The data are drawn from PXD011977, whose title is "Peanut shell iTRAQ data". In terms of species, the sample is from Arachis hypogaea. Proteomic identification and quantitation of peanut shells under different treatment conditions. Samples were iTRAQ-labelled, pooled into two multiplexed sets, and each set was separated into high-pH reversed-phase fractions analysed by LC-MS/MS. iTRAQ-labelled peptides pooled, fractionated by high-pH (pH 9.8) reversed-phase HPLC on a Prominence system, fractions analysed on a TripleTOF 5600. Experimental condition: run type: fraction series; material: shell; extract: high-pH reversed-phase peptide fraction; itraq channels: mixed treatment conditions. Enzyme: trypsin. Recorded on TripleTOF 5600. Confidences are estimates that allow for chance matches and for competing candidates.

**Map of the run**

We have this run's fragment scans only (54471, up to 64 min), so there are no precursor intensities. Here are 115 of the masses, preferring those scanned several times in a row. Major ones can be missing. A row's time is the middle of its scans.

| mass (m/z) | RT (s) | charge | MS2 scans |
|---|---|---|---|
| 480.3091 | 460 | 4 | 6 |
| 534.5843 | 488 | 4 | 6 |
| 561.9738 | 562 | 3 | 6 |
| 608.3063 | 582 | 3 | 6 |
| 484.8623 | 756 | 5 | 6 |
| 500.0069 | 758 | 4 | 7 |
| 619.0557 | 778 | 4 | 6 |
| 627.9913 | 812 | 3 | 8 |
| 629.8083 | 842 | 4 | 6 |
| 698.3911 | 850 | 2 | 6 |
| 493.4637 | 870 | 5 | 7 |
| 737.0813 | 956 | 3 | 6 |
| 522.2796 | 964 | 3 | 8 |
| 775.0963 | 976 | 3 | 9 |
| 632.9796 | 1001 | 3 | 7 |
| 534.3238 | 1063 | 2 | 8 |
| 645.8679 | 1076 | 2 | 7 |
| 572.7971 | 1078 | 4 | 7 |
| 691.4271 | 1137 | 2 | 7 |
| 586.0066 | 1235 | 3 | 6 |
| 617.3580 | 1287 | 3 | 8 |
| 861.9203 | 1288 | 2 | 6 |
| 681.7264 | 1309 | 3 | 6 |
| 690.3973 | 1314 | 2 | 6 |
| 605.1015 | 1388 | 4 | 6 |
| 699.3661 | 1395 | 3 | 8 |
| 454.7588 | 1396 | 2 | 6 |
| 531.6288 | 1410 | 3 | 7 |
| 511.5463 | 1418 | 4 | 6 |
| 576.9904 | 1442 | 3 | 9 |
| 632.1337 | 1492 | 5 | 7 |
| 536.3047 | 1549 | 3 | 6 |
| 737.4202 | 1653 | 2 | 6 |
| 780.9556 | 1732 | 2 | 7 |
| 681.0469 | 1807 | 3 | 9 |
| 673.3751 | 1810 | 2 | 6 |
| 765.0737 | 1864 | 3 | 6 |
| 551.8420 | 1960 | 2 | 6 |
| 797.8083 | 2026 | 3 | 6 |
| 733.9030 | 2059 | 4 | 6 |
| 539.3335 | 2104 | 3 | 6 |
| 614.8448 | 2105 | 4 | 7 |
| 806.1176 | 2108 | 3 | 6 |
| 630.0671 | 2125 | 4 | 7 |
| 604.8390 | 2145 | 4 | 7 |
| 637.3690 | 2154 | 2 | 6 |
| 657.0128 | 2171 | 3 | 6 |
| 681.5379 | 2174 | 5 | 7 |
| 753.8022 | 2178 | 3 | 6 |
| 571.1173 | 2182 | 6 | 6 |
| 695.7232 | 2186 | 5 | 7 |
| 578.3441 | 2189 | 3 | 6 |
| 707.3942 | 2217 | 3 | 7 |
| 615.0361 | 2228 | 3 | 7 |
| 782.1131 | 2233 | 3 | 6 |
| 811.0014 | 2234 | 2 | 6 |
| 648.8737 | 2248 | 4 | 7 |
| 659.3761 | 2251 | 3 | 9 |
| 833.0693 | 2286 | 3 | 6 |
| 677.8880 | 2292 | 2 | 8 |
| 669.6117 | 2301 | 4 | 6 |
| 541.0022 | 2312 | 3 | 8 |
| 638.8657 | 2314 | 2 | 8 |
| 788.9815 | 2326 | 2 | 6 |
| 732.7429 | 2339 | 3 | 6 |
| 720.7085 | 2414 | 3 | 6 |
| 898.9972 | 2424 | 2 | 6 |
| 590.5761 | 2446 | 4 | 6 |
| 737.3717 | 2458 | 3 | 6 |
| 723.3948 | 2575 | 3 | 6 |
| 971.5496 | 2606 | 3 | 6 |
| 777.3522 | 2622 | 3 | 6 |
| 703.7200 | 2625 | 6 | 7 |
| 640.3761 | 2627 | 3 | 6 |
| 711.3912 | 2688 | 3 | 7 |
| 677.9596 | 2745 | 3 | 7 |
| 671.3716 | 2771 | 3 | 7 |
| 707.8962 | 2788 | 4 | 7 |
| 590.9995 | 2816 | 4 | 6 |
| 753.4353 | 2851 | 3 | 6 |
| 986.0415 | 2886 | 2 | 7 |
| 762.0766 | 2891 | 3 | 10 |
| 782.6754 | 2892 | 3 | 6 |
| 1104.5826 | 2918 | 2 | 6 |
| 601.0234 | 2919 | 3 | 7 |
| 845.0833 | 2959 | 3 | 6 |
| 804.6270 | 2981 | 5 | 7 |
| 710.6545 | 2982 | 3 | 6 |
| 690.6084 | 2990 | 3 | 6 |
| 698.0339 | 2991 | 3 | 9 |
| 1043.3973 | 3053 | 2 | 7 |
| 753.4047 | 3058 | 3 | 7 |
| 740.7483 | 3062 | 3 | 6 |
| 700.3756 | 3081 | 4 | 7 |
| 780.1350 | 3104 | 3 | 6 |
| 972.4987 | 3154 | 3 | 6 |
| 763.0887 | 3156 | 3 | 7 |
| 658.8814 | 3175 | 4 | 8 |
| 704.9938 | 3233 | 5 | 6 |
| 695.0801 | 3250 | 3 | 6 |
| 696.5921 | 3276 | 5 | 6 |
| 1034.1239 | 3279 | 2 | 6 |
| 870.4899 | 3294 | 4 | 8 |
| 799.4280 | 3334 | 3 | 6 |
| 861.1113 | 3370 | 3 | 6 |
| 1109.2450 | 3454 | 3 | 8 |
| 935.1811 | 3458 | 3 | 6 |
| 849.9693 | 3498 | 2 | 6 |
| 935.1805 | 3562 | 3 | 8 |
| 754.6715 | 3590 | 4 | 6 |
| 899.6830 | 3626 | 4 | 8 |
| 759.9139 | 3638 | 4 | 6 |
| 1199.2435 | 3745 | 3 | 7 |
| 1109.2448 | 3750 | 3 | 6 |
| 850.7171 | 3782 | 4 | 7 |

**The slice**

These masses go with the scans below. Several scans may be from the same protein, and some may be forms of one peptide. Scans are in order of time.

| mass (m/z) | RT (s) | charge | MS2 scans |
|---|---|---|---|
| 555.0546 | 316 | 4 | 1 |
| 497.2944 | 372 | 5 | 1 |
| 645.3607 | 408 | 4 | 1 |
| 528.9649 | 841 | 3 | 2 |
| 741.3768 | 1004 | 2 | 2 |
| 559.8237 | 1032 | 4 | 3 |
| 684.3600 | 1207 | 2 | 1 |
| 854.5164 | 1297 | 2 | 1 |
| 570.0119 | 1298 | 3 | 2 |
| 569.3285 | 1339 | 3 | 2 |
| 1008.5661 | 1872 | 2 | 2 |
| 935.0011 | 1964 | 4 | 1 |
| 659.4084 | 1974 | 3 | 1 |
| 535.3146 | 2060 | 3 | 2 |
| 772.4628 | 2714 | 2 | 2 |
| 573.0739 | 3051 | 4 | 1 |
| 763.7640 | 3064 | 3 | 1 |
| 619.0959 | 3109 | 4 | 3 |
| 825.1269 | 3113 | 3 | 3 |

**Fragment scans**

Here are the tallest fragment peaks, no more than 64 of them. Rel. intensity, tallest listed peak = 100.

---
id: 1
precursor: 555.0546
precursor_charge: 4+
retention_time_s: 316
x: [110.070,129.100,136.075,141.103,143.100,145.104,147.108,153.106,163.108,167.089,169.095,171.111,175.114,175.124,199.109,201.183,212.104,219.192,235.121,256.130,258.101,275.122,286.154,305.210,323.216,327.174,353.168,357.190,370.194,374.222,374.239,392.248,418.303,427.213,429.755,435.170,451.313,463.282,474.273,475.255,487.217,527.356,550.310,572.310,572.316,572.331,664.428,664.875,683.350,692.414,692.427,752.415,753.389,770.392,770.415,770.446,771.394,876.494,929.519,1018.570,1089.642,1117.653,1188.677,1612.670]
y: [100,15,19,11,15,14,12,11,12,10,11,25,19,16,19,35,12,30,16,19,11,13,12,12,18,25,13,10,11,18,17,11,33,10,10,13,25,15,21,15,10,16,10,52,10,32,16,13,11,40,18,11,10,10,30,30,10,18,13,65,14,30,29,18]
Marked peaks: y(4)+ at 374.222, y(5)+ at 475.255, y(6)+ at 572.316, y(8)+ at 770.415, b(1)+ at 418.303, b(3)+ at 692.414, b(5)+ at 876.494, b(6)++ at 474.273, b(7)+ at 1018.570, b(8)+ at 1117.653, b(9)+ at 1188.677, y(3)-NH3+ at 286.154, y(4)-NH3+ at 357.190, y(8)-H2O+ at 752.415, y(8)-NH3+ at 753.389, b(5)-H2O++ at 429.755, b(6)-H2O+ at 929.519, b(8)-H2O++ at 550.310, b(11)-H2O++ at 664.875, a(2)+ at 527.356, a(3)+ at 664.428, a(8)+ at 1089.642, TP internal at 199.109, HP internal at 235.121, PSA internal at 256.130, imm(H) at 110.070
Best hit: [iTRAQ8plex]-IHHPSAAVAASTPTPTAGAR 0.99
From: UspA domain-containing protein (Ahy_B08g092864, A0A444Y4T5)

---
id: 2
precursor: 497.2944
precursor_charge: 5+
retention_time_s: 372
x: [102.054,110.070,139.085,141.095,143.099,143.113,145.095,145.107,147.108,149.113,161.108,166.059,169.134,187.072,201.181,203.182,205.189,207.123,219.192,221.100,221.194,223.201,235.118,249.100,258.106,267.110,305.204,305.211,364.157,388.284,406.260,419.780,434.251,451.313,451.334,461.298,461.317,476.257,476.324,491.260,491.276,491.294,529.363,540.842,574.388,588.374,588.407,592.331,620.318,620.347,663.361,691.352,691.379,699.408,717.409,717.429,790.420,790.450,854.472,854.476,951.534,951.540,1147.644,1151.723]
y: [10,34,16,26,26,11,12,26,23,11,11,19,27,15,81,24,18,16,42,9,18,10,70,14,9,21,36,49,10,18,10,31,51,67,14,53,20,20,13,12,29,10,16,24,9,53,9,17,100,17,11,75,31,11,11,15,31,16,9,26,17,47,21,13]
Marked peaks: y(1)+ at 451.313, y(2)+ at 588.374, y(3)+ at 717.429, y(4)+ at 854.476, y(5)+ at 951.534, y(5)++ at 476.257, y(7)+ at 1147.644, b(1)+ at 434.251, b(2)+ at 491.276, b(3)+ at 620.318, b(4)+ at 691.352, b(5)+ at 790.420, y(3)-H2O+ at 699.408, a(1)+ at 406.260, a(3)+ at 592.331, a(4)+ at 663.361, GEA internal at 258.106, PHE internal at 364.157, imm(E) at 102.054, imm(H) at 110.070, whole tag at 305.211
Best hit: [iTRAQ8plex]-EGEAVIK[iTRAQ8plex]PVPHEHK[iTRAQ8plex] 0.99
From: UspA domain-containing protein (Ahy_B08g092864, A0A444Y4T5)

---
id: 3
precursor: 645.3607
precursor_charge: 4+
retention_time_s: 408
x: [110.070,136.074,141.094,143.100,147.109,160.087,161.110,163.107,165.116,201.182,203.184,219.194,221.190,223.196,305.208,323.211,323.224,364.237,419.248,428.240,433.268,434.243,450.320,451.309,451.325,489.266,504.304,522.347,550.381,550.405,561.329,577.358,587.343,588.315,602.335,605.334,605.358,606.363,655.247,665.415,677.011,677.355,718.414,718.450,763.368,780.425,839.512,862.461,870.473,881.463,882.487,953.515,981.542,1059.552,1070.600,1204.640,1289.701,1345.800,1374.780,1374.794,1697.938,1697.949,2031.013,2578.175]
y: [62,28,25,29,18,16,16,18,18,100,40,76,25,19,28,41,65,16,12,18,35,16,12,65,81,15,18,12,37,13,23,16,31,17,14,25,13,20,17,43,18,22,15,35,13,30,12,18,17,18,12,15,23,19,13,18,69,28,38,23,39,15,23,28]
Marked peaks: nothing assigned
Best hit: unknown

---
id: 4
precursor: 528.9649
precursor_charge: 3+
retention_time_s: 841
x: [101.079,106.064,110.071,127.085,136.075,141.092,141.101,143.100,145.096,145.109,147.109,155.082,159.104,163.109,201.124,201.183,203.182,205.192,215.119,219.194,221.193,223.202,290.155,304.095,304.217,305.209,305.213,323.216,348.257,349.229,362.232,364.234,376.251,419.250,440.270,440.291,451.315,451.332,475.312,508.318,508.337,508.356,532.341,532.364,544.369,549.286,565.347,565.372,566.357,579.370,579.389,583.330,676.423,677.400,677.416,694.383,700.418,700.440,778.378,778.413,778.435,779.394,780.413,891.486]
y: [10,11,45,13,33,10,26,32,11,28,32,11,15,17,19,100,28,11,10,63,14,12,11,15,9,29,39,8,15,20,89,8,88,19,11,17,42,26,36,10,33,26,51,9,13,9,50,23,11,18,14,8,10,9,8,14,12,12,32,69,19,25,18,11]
Marked peaks: y(1)+ at 451.315, y(2)+ at 508.337, y(3)+ at 565.372, b(1)+ at 376.251, b(2)+ at 475.312, b(3)+ at 532.341, b(5)+ at 778.413, b(6)+ at 891.486, a(1)+ at 348.257, GMD internal at 304.095, whole tag at 305.213
Best hit: [iTRAQ8plex]-AVGMDLEGGK[iTRAQ8plex] 0.99
From: tyrosine--tRNA ligase (Ahy_A02g005636, A0A445E7G1)

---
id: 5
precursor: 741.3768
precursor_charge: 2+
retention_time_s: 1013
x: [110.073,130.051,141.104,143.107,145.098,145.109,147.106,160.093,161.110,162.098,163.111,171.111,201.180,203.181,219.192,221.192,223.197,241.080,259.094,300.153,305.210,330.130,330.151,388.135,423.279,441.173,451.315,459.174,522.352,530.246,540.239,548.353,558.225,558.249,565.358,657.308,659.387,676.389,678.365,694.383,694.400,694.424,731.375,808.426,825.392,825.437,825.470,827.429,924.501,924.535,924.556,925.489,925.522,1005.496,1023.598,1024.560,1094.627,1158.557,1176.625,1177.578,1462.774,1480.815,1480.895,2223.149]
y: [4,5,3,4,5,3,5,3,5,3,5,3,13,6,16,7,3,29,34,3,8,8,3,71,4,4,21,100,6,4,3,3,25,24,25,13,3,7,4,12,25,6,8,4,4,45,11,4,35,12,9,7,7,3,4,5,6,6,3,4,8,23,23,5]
Marked peaks: y(1)+ at 451.315, y(2)+ at 565.358, y(3)+ at 694.400, y(4)+ at 825.437, y(5)+ at 924.501, y(6)+ at 1023.598, y(7)+ at 1094.627, b(1)+ at 130.051, b(2)+ at 259.094, b(3)+ at 388.135, b(4)+ at 459.174, b(5)+ at 558.249, b(6)+ at 657.308, y(3)-H2O+ at 676.389, y(4)-NH3+ at 808.426, b(2)-H2O+ at 241.080, b(5)-H2O+ at 540.239, a(5)+ at 530.246, AV internal at 171.111, EAV internal at 300.153, EEA internal at 330.130, whole tag at 305.210
Best hit: [Acetyl]-SEEAVVMENK[iTRAQ8plex] 0.99
From: Enoyl reductase (ER) domain-containing protein (Ahy_A04g017086, A0A445D9V6)

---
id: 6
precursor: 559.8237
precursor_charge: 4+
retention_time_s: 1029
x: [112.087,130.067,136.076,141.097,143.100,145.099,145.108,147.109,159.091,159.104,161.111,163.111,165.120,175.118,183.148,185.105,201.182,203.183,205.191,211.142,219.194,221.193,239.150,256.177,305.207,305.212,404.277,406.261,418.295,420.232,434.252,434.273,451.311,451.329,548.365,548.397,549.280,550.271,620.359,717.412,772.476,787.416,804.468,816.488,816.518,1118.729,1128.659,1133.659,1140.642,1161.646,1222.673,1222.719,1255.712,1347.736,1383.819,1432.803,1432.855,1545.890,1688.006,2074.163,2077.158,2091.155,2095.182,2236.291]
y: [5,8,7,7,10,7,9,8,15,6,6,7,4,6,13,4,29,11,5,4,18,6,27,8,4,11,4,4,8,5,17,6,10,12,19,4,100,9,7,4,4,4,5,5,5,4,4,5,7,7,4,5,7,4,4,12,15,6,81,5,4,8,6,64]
Marked peaks: y(1)+ at 451.311, y(2)+ at 548.365, y(7)+ at 1222.719, y(9)+ at 1432.855, y(11)+ at 1688.006, b(1)+ at 434.252, b(2)+ at 549.280, b(4)+ at 804.468, b(7)+ at 1161.646, b(8)+ at 1347.736, b(4)-NH3+ at 787.416, a(1)+ at 406.261, a(3)+ at 620.359, a(7)+ at 1133.659, PI-CO internal at 183.148, PI internal at 211.142, VR internal at 256.177, imm(R-NH3) at 112.087, imm(W) at 159.091, whole tag at 305.212
Best hit: [iTRAQ8plex]-EDVRPIFWANRPK[iTRAQ8plex] 0.99
From: Methylenetetrahydrofolate reductase (Ahy_A01g003736, A0A445ETR1)

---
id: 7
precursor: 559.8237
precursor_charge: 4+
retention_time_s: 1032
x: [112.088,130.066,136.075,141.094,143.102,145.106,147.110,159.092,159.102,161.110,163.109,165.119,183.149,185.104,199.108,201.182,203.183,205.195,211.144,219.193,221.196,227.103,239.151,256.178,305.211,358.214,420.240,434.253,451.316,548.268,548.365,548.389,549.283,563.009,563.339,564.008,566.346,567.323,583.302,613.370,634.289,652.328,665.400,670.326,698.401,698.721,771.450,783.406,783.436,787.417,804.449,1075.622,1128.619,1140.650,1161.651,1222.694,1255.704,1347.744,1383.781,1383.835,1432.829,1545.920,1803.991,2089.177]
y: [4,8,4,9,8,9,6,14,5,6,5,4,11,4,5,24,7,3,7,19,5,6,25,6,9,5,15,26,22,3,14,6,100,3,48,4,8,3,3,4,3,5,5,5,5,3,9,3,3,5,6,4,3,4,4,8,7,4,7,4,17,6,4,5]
The same precursor as scan 6 and at about the same time. The peaks in common include scan 6's b(1)+, b(2)+, b(4)+, b(7)+, y(1)+, y(2)+, y(7)+ and y(9)+.
Marked peaks: y(1)+ at 451.316, y(2)+ at 548.365, y(6)+ at 1075.622, y(7)+ at 1222.694, y(9)+ at 1432.829, y(11)+++ at 563.339, b(1)+ at 434.253, b(2)+ at 549.283, b(4)+ at 804.449, b(7)+ at 1161.651, b(4)-NH3+ at 787.417, PI-CO internal at 183.149, PI internal at 211.144, VR internal at 256.178, imm(R-NH3) at 112.088, imm(W) at 159.092, whole tag at 305.211
Best hit: [iTRAQ8plex]-EDVRPIFWANRPK[iTRAQ8plex] 0.99
From: Methylenetetrahydrofolate reductase (Ahy_A01g003736, A0A445ETR1)

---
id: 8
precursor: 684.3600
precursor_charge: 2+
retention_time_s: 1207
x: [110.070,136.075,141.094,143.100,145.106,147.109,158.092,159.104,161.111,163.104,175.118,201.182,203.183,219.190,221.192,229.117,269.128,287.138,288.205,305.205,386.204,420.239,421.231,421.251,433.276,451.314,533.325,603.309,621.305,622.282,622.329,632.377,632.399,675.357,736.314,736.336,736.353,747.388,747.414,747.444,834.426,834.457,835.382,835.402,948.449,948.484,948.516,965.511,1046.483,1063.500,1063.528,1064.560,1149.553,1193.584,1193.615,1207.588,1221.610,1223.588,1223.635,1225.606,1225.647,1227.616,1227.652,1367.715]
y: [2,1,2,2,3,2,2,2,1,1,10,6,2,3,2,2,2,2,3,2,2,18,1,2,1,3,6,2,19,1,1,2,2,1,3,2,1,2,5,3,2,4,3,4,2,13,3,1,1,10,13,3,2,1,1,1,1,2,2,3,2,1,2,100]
Marked peaks: y(1)+ at 175.118, y(5)+ at 621.305, y(6)+ at 736.336, y(7)+ at 835.402, y(8)+ at 948.484, b(1)+ at 420.239, b(2)+ at 533.325, b(3)+ at 632.399, b(4)+ at 747.414, b(5)+ at 834.457, b(7)+ at 1064.560, b(8)+ at 1193.615, y(1)-NH3+ at 158.092, y(2)-NH3+ at 287.138, y(3)-NH3+ at 386.204, parent-H2O++ at 675.357, parent+ at 1367.715
Best hit: [iTRAQ8plex]-DLVDSMVER 0.99
From: O-fucosyltransferase family protein (Ahy_B09g094593, A0A444XBP1)

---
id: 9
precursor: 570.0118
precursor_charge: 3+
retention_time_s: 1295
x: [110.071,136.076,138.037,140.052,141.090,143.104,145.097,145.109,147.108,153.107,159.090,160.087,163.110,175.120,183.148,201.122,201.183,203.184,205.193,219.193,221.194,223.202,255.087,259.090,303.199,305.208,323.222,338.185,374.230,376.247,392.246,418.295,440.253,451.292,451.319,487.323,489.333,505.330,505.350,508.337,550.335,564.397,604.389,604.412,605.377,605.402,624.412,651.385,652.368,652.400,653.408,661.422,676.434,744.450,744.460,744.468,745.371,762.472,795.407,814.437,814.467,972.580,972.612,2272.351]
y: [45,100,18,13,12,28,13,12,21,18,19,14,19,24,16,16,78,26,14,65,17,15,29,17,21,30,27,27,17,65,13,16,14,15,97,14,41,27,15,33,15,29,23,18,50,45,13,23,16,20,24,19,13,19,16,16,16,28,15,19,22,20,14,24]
Marked peaks: y(1)+ at 451.319, y(2)+ at 508.337, y(3)+ at 605.402, y(3)++ at 303.199, b(1)+ at 392.246, b(2)+ at 505.330, b(3)+ at 604.389, b(4)+ at 661.422, b(5)+ at 762.472, b(7)+ at 972.612, b(2)-H2O+ at 487.323, b(5)-H2O+ at 744.460
Best hit: [iTRAQ8plex]-SLVGTPLMPGK[iTRAQ8plex] 0.99
From: glucan endo-1,3-beta-D-glucosidase (Ahy_A07g036300, A0A445CFT6)

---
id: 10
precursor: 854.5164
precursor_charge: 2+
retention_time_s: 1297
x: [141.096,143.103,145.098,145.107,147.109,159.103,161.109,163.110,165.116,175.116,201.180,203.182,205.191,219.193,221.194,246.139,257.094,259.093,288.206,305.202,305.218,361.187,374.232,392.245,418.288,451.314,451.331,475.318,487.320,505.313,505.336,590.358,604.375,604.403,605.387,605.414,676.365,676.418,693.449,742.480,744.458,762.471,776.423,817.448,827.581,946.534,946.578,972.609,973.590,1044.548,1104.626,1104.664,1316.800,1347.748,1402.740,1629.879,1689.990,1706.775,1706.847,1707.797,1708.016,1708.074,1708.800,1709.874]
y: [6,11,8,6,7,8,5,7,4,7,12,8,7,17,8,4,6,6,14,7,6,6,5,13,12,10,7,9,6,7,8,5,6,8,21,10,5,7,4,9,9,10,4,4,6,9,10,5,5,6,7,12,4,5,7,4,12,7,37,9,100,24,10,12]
The same neutral mass as scan 9, at another charge and at about the same time. Recurring here: that scan's b(1)+, b(2)+, b(3)+, b(5)+, b(7)+, y(1)+ and y(3)+.
Marked peaks: y(1)+ at 451.314, y(3)+ at 605.387, y(6)+ at 946.578, y(8)+ at 1104.626, y(10)+ at 1316.800, b(1)+ at 392.245, b(2)+ at 505.336, b(3)+ at 604.403, b(5)+ at 762.471, b(7)+ at 972.609, b(2)-H2O+ at 487.320, b(5)-H2O+ at 744.458
Best hit: [iTRAQ8plex]-SLVGTPLMPGK[iTRAQ8plex] 0.99
From: glucan endo-1,3-beta-D-glucosidase (Ahy_A07g036300, A0A445CFT6)

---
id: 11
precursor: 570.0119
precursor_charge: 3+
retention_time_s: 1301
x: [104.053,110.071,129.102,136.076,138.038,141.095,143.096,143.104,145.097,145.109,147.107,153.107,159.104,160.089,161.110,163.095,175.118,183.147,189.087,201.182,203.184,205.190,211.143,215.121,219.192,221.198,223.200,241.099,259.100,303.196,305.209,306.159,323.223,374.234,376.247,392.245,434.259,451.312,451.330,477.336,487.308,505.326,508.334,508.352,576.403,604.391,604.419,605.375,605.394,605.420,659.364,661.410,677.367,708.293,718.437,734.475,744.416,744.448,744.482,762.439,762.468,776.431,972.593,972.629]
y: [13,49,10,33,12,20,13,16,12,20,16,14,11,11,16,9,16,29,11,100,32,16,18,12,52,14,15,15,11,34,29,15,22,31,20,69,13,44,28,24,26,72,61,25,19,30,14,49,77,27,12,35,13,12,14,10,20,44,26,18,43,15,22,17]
The same precursor as scan 9 and at about the same time. Recurring here: scan 9's b(3)+, b(4)+, b(5)+, b(7)+, y(1)+, y(2)+, y(3)+ and y(3)++.
Marked peaks: y(1)+ at 451.312, y(2)+ at 508.334, y(3)+ at 605.394, y(3)++ at 303.196, b(1)+ at 392.245, b(2)+ at 505.326, b(3)+ at 604.391, b(4)+ at 661.410, b(5)+ at 762.468, b(7)+ at 972.593, b(2)-H2O+ at 487.308, b(5)-H2O+ at 744.448, a(2)+ at 477.336, a(3)+ at 576.403, imm(M) at 104.053, whole tag at 305.209
Best hit: [iTRAQ8plex]-SLVGTPLMPGK[iTRAQ8plex] 0.99
From: glucan endo-1,3-beta-D-glucosidase (Ahy_A07g036300, A0A445CFT6)

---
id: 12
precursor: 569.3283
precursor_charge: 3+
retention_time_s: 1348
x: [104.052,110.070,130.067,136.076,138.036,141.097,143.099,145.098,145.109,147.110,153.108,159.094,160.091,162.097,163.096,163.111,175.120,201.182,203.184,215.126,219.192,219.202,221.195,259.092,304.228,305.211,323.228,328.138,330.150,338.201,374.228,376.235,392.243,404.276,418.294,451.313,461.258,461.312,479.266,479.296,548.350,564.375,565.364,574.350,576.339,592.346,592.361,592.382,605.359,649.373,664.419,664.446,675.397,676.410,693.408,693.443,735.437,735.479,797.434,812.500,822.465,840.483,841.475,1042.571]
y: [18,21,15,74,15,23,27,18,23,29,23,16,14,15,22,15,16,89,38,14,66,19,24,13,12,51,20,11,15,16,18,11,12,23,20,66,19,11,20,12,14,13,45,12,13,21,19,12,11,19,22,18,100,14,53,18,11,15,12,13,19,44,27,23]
Marked peaks: y(1)+ at 451.313, y(2)+ at 565.364, y(3)+ at 664.419, y(4)+ at 735.479, b(1)+ at 392.243, b(3)+ at 592.361, b(4)+ at 693.408, b(5)+ at 840.483, b(7)+ at 1042.571, y(8)-H2O++ at 605.359, b(2)-H2O+ at 461.258, b(3)-H2O+ at 574.350, b(4)-H2O+ at 675.397, b(5)-H2O+ at 822.465, a(3)+ at 564.375, imm(M) at 104.052, whole tag at 305.211
Best hit: [iTRAQ8plex]-SSLTFMAVNK[iTRAQ8plex] 0.99
From: Methylenetetrahydrofolate reductase (Ahy_A01g003736, A0A445ETR1)

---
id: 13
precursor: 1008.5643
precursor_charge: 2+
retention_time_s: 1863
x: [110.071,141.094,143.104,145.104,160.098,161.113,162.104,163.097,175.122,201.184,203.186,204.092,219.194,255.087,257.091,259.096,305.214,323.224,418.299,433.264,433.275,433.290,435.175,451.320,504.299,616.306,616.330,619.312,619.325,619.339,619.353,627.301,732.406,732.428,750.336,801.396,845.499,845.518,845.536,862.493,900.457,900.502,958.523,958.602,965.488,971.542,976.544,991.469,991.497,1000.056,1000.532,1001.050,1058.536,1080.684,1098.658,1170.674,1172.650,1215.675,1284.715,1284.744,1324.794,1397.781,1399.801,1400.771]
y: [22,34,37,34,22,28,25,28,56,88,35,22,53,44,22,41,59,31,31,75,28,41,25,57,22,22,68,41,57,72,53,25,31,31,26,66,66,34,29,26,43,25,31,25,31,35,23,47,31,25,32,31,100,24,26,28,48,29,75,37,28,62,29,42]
Marked peaks: y(1)+ at 175.122, y(5)+ at 616.330, y(7)+ at 801.396, y(8)+ at 900.457, y(10)+ at 1058.536, y(12)+ at 1284.715, y(13)+ at 1397.781, b(1)+ at 433.275, b(2)+ at 504.299, b(3)+ at 619.339, b(4)+ at 732.428, b(5)+ at 845.499, b(6)+ at 958.602, b(8)-H2O+ at 1098.658, parent-NH3++ at 1000.056, whole tag at 305.214
Best hit: [iTRAQ8plex]-QADIIISAVGQPNMVR 0.99
From: Uncharacterized protein (Ahy_A03g015237, A0A445DZW6)

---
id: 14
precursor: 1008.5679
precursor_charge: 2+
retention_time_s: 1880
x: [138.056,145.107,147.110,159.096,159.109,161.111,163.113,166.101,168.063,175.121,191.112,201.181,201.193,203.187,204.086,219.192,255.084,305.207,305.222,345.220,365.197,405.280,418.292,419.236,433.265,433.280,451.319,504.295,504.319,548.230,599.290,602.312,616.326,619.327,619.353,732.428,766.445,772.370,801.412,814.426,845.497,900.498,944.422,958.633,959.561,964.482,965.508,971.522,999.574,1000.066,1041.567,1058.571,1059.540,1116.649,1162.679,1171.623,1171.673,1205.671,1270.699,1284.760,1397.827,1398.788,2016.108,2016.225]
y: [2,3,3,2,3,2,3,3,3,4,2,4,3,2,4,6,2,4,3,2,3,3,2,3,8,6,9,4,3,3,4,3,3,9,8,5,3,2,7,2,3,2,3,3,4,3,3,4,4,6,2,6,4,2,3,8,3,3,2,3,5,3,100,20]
The same precursor as scan 13 and at about the same time. The peaks in common include that scan's b(1)+, b(3)+, b(4)+, b(5)+, y(1)+, y(5)+ and y(7)+.
Marked peaks: y(1)+ at 175.121, y(5)+ at 616.326, y(7)+ at 801.412, y(9)+ at 971.522, y(11)+ at 1171.623, b(1)+ at 433.265, b(3)+ at 619.327, b(4)+ at 732.428, b(5)+ at 845.497, b(8)+ at 1116.649, y(5)-NH3+ at 599.290, b(3)-NH3+ at 602.312, a(1)+ at 405.280, parent-H2O++ at 999.574, parent-NH3++ at 1000.066
Best hit: [iTRAQ8plex]-QADIIISAVGQPNMVR 0.99
From: Uncharacterized protein (Ahy_A03g015237, A0A445DZW6)

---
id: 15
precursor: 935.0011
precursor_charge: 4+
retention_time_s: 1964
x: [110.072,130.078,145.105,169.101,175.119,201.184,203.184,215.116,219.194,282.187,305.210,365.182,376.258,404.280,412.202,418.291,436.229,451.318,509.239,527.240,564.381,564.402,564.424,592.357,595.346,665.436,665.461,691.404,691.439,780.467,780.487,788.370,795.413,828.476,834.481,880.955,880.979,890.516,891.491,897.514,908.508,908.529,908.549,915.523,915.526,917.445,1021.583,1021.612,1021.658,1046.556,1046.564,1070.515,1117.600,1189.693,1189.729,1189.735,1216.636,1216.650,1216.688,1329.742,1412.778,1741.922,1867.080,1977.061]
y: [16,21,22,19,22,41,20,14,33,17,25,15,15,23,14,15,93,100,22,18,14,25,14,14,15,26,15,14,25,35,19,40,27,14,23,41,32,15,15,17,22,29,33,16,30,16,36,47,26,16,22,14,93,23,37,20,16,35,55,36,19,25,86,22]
Marked peaks: y(1)+ at 451.318, y(2)+ at 564.402, y(3)+ at 665.461, y(4)+ at 780.467, y(5)+ at 908.529, y(6)+ at 1021.612, y(8)+ at 1189.693, y(16)+ at 1977.061, y(17)++ at 1046.556, b(1)+ at 404.280, b(3)+ at 592.357, b(4)+ at 691.439, b(5)+ at 828.476, b(6)+ at 915.523, b(7)+ at 1046.564, b(8)+ at 1117.600, b(9)+ at 1216.650, b(10)+ at 1329.742, b(14)++ at 880.955, y(5)-H2O+ at 890.516, y(5)-NH3+ at 891.491, b(6)-H2O+ at 897.514, b(11)-H2O+ at 1412.778, imm(H) at 110.072, whole tag at 305.210
Best hit: [iTRAQ8plex]-VSTVHSMAVLTQSDPPSTGSFNPALQDTLK[iTRAQ8plex] 0.99
From: glucan endo-1,3-beta-D-glucosidase (Ahy_A07g036300, A0A445CFT6)

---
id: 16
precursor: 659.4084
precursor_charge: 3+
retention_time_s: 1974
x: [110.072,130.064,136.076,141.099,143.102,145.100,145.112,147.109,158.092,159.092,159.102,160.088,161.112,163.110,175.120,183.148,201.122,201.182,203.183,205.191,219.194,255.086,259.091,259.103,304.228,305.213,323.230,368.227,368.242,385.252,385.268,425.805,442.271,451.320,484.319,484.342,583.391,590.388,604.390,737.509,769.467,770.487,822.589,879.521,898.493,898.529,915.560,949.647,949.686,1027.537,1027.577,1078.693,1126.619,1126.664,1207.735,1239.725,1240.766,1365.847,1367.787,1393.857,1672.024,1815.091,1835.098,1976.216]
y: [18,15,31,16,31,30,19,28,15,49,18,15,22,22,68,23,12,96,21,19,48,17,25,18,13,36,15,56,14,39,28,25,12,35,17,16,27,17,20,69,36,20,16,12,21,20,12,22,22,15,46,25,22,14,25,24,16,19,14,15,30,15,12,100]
Marked peaks: y(1)+ at 175.120, y(3)+ at 385.252, y(4)+ at 484.319, y(5)+ at 583.391, y(6)+ at 769.467, y(7)+ at 898.529, y(8)+ at 1027.537, y(9)+ at 1126.619, y(10)+ at 1239.725, b(1)+ at 737.509, b(2)++ at 425.805, b(3)+ at 949.647, b(4)+ at 1078.693, b(5)+ at 1207.735, b(5)++ at 604.390, b(6)+ at 1393.857, y(1)-NH3+ at 158.092, y(3)-NH3+ at 368.227, b(9)-NH3+ at 1672.024, a(2)+ at 822.589, parent+ at 1976.216, imm(W) at 159.092, whole tag at 305.213
Best hit: [iTRAQ8plex]-K[iTRAQ8plex]LVEEWVVPLR 0.99
From: Methylenetetrahydrofolate reductase (Ahy_A01g003736, A0A445ETR1)

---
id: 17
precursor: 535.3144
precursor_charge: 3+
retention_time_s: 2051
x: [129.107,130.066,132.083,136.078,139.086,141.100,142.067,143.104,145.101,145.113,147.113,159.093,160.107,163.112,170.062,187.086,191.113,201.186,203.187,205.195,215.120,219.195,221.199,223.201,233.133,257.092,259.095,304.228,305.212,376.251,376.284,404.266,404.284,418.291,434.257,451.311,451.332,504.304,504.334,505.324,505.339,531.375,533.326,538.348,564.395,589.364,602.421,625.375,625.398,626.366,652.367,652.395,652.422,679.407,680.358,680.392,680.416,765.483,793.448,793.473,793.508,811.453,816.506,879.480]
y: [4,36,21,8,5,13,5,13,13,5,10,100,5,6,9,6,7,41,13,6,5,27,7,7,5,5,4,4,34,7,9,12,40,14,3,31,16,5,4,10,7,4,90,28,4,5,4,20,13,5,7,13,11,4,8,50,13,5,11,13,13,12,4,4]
Marked peaks: y(1)+ at 451.311, y(2)+ at 538.348, y(3)+ at 625.375, y(4)+ at 811.453, b(1)+ at 404.284, b(2)+ at 533.326, b(3)+ at 680.392, b(4)+ at 793.473, y(4)-H2O+ at 793.448, a(1)+ at 376.284, a(2)+ at 505.324, a(3)+ at 652.395, a(4)+ at 765.483, imm(W) at 159.093, whole tag at 305.212
Best hit: [iTRAQ8plex]-VEFLWSSK[iTRAQ8plex] 0.99
From: tyrosine--tRNA ligase (Ahy_A02g005636, A0A445E7G1)

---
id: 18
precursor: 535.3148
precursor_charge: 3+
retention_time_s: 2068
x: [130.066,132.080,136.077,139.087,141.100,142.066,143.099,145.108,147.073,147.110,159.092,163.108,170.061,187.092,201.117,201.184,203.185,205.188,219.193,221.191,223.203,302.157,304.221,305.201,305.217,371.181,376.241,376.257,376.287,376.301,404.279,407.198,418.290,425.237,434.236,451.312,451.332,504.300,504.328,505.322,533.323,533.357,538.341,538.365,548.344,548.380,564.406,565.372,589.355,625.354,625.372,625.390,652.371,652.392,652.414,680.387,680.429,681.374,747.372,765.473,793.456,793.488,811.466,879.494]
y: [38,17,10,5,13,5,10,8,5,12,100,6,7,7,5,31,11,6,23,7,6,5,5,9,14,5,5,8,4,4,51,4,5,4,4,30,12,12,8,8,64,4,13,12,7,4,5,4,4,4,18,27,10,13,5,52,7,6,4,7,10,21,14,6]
The same precursor as scan 17 and at about the same time. Shared peaks include scan 17's b(1)+, b(2)+, b(3)+, b(4)+, y(1)+, y(2)+, y(3)+ and y(4)+.
Marked peaks: y(1)+ at 451.312, y(2)+ at 538.341, y(3)+ at 625.390, y(4)+ at 811.466, b(1)+ at 404.279, b(2)+ at 533.323, b(3)+ at 680.387, b(4)+ at 793.488, y(4)-H2O+ at 793.456, a(1)+ at 376.287, a(2)+ at 505.322, a(3)+ at 652.392, imm(W) at 159.092
Best hit: [iTRAQ8plex]-VEFLWSSK[iTRAQ8plex] 0.99
From: tyrosine--tRNA ligase (Ahy_A02g005636, A0A445E7G1)

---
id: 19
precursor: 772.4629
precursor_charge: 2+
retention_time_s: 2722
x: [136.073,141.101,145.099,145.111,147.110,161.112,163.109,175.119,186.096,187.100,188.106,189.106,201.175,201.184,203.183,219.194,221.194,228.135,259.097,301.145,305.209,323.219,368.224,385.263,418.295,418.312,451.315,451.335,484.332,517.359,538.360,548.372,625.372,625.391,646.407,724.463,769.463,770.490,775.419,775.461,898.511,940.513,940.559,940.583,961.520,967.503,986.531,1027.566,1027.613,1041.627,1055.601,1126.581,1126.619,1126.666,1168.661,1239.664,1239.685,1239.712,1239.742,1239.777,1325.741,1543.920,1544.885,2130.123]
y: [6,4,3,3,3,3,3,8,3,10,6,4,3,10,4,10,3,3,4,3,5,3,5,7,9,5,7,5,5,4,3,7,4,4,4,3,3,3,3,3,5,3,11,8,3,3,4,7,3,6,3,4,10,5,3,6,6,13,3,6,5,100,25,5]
Relative to scan 16, this peptide measures about 432.29 Da lighter. Recurring here: scan 16's y(1)+, y(6)+, y(7)+ and y(9)+. Moved by the same mass: that scan's b(3)+ to 517.359 (b(2)+ here), b(4)+ to 646.407 (b(3)+ here).
Marked peaks: y(1)+ at 175.119, y(4)+ at 484.332, y(6)+ at 769.463, y(7)+ at 898.511, y(8)+ at 1027.566, y(9)+ at 1126.619, b(1)+ at 418.295, b(2)+ at 517.359, b(3)+ at 646.407, b(4)+ at 775.461, b(5)+ at 961.520, y(3)-NH3+ at 368.224, parent+ at 1543.920, whole tag at 305.209
Best hit: [iTRAQ8plex]-LVEEWVVPLR 0.99
From: Methylenetetrahydrofolate reductase (Ahy_A01g003736, A0A445ETR1)

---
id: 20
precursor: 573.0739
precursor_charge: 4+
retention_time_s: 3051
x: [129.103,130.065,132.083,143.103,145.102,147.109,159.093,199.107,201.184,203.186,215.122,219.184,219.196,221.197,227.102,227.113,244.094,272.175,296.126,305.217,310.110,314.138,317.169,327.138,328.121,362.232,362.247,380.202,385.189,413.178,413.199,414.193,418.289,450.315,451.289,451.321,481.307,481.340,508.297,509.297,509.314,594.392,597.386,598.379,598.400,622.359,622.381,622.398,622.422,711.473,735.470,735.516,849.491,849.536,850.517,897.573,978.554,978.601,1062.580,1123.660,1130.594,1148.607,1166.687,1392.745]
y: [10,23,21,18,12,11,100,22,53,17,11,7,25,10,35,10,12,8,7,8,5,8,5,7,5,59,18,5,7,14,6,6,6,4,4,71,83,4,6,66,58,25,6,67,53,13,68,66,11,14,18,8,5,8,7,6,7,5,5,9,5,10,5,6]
Marked peaks: y(1)+ at 451.321, y(2)+ at 598.379, y(3)+ at 711.473, y(6)+ at 1123.660, b(1)+ at 362.232, b(2)+ at 509.297, b(3)+ at 622.381, b(4)+ at 735.470, b(6)+ at 978.554, b(10)+ at 1392.745, b(7)-NH3+ at 1062.580, b(8)-H2O+ at 1148.607, a(2)+ at 481.307, a(3)+ at 594.392, PE-CO internal at 199.107, PE internal at 227.102, NE internal at 244.094, PEW internal at 413.178, imm(W) at 159.093
Best hit: [iTRAQ8plex]-GFLINETSPEWLFK[iTRAQ8plex] 0.99
From: Fungal lipase-type domain-containing protein (Ahy_B06g079907, A0A444YGN1)

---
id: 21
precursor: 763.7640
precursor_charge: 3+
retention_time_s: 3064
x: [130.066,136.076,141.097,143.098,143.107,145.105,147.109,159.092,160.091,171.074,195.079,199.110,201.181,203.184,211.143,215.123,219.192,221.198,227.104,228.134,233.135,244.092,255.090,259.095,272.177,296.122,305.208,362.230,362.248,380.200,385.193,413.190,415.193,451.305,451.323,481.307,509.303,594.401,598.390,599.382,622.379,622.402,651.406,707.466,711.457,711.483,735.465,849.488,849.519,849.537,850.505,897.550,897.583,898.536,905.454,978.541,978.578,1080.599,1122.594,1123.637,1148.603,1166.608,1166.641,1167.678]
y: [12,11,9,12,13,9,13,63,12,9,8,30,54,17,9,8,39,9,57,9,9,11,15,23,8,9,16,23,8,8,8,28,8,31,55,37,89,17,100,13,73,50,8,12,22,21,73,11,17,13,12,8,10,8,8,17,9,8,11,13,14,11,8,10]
The same neutral mass as scan 20, in a different charge state and at about the same time. Recurring here: scan 20's b(2)+, b(3)+, b(4)+, b(6)+, y(1)+, y(2)+, y(3)+ and y(6)+.
Marked peaks: y(1)+ at 451.323, y(2)+ at 598.390, y(3)+ at 711.483, y(4)+ at 897.550, y(6)+ at 1123.637, b(1)+ at 362.230, b(2)+ at 509.303, b(3)+ at 622.379, b(4)+ at 735.465, b(5)+ at 849.519, b(6)+ at 978.541, b(8)+ at 1166.641, b(8)-H2O+ at 1148.603, a(2)+ at 481.307, a(3)+ at 594.401, PE internal at 227.104, IN internal at 228.134, NE internal at 244.092, imm(W) at 159.092
Best hit: [iTRAQ8plex]-GFLINETSPEWLFK[iTRAQ8plex] 0.99
From: Fungal lipase-type domain-containing protein (Ahy_B06g079907, A0A444YGN1)

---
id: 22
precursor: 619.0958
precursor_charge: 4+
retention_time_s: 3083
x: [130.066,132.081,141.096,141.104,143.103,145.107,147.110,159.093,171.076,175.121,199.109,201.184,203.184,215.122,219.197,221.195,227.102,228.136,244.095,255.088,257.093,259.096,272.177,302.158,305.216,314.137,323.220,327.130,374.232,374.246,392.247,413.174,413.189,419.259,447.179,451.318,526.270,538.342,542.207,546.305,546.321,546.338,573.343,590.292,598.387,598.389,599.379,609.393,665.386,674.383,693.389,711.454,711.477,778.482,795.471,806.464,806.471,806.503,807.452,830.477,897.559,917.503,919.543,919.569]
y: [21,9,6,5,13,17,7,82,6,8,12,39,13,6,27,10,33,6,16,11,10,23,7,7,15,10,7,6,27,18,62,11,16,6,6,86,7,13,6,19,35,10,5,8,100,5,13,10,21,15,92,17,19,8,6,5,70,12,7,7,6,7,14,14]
Compared with scan 21, the neutral mass is about 184.08 Da heavier. Shared peaks include that scan's y(1)+, y(2)+, y(3)+ and y(4)+. Shifted by that mass: that scan's b(1)+ to 546.321 (b(3)+ here), b(2)+ to 693.389 (b(4)+ here), b(3)+ to 806.471 (b(5)+ here), b(4)+ to 919.543 (b(6)+ here).
Marked peaks: y(1)+ at 451.318, y(2)+ at 598.387, y(3)+ at 711.477, y(4)+ at 897.559, b(1)+ at 392.247, b(3)+ at 546.321, b(4)+ at 693.389, b(5)+ at 806.471, b(6)+ at 919.543, a(5)+ at 778.482, PE-CO internal at 199.109, PE internal at 227.102, IN internal at 228.136, NE internal at 244.095, SPE internal at 314.137, FLI internal at 374.246, PEWL internal at 526.270, imm(W) at 159.093, whole tag at 305.216
Best hit: [iTRAQ8plex]-SPGFLINETSPEWLFK[iTRAQ8plex] 0.99
From: Fungal lipase-type domain-containing protein (Ahy_B06g079907, A0A444YGN1)

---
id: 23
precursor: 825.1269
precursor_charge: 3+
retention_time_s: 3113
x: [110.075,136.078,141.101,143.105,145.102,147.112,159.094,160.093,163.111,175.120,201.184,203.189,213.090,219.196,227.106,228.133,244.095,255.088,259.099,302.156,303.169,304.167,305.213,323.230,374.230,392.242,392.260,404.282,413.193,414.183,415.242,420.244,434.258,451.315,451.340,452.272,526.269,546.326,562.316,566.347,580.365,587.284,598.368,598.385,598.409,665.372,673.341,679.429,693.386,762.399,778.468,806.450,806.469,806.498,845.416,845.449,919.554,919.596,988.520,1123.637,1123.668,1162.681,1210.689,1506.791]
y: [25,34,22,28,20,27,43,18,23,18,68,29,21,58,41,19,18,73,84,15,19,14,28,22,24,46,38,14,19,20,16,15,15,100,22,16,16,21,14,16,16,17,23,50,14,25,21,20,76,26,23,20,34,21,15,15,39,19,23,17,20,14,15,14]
The same neutral mass as scan 22, at another charge. The peaks in common include scan 22's b(1)+, b(3)+, b(4)+, b(5)+, b(6)+, y(1)+ and y(2)+.
Marked peaks: y(1)+ at 451.315, y(2)+ at 598.385, y(6)+ at 1123.637, y(6)++ at 562.316, y(7)+ at 1210.689, b(1)+ at 392.242, b(3)+ at 546.326, b(4)+ at 693.386, b(5)+ at 806.469, b(6)+ at 919.554, PEWL internal at 526.269, imm(W) at 159.094, whole tag at 305.213
Best hit: [iTRAQ8plex]-SPGFLINETSPEWLFK[iTRAQ8plex] 0.99
From: Fungal lipase-type domain-containing protein (Ahy_B06g079907, A0A444YGN1)

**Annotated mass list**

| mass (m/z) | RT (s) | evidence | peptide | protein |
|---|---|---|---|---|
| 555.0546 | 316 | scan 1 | [iTRAQ8plex]-IHHPSAAVAASTPTPTAGAR | UspA domain-containing protein (A0A444Y4T5) |
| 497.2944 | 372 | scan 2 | [iTRAQ8plex]-EGEAVIK[iTRAQ8plex]PVPHEHK[iTRAQ8plex] | UspA domain-containing protein (A0A444Y4T5) |
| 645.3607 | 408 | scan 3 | no label | - |
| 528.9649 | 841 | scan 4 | [iTRAQ8plex]-AVGMDLEGGK[iTRAQ8plex] | tyrosine--tRNA ligase (A0A445E7G1) |
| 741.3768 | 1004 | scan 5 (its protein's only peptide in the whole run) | [Acetyl]-SEEAVVMENK[iTRAQ8plex] | Enoyl reductase (ER) domain-containing protein (A0A445D9V6) (rests on one peptide) |
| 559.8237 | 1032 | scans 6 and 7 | [iTRAQ8plex]-EDVRPIFWANRPK[iTRAQ8plex] | Methylenetetrahydrofolate reductase (A0A445ETR1) |
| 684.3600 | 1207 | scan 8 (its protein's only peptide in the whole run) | [iTRAQ8plex]-DLVDSMVER | O-fucosyltransferase family protein (A0A444XBP1) (rests on one peptide) |
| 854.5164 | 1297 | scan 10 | [iTRAQ8plex]-SLVGTPLMPGK[iTRAQ8plex] | glucan endo-1,3-beta-D-glucosidase (A0A445CFT6) |
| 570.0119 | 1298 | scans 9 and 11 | [iTRAQ8plex]-SLVGTPLMPGK[iTRAQ8plex] | glucan endo-1,3-beta-D-glucosidase (A0A445CFT6) |
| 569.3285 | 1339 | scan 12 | [iTRAQ8plex]-SSLTFMAVNK[iTRAQ8plex] | Methylenetetrahydrofolate reductase (A0A445ETR1) |
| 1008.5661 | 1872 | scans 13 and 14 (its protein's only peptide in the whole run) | [iTRAQ8plex]-QADIIISAVGQPNMVR | Uncharacterized protein (A0A445DZW6) (rests on one peptide) |
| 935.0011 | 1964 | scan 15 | [iTRAQ8plex]-VSTVHSMAVLTQSDPPSTGSFNPALQDTLK[iTRAQ8plex] | glucan endo-1,3-beta-D-glucosidase (A0A445CFT6) |
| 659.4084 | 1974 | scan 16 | [iTRAQ8plex]-K[iTRAQ8plex]LVEEWVVPLR | Methylenetetrahydrofolate reductase (A0A445ETR1) |
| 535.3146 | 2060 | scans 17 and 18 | [iTRAQ8plex]-VEFLWSSK[iTRAQ8plex] | tyrosine--tRNA ligase (A0A445E7G1) |
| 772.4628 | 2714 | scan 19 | [iTRAQ8plex]-LVEEWVVPLR | Methylenetetrahydrofolate reductase (A0A445ETR1) |
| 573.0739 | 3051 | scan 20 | [iTRAQ8plex]-GFLINETSPEWLFK[iTRAQ8plex] | Fungal lipase-type domain-containing protein (A0A444YGN1) |
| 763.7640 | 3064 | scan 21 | [iTRAQ8plex]-GFLINETSPEWLFK[iTRAQ8plex] | Fungal lipase-type domain-containing protein (A0A444YGN1) |
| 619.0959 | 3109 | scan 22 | [iTRAQ8plex]-SPGFLINETSPEWLFK[iTRAQ8plex] | Fungal lipase-type domain-containing protein (A0A444YGN1) |
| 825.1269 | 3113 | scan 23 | [iTRAQ8plex]-SPGFLINETSPEWLFK[iTRAQ8plex] | Fungal lipase-type domain-containing protein (A0A444YGN1) |

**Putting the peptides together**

- Scans 1 and 2: 2 peptides of UspA domain-containing protein (Ahy_B08g092864, A0A444Y4T5). These scans cover residues 18-37 and 233-246 of its 249 residues.
- Scans 4, 17 and 18: 2 peptides of tyrosine--tRNA ligase (Ahy_A02g005636, A0A445E7G1). These scans cover residues 125-142 of its 845 residues.
- Scans 6, 7, 12, 16 and 19: 4 peptides of Methylenetetrahydrofolate reductase (Ahy_A01g003736, A0A445ETR1). These scans cover residues 327-339, 381-391 and 492-501 of its 596 residues.
- Scans 9, 10, 11 and 15: 2 peptides of glucan endo-1,3-beta-D-glucosidase (Ahy_A07g036300, A0A445CFT6). These scans cover residues 163-192 and 305-315 of its 466 residues.
- Scans 20, 21, 22 and 23: 2 peptides of Fungal lipase-type domain-containing protein (Ahy_B06g079907, A0A444YGN1). These scans cover residues 365-380 of its 505 residues.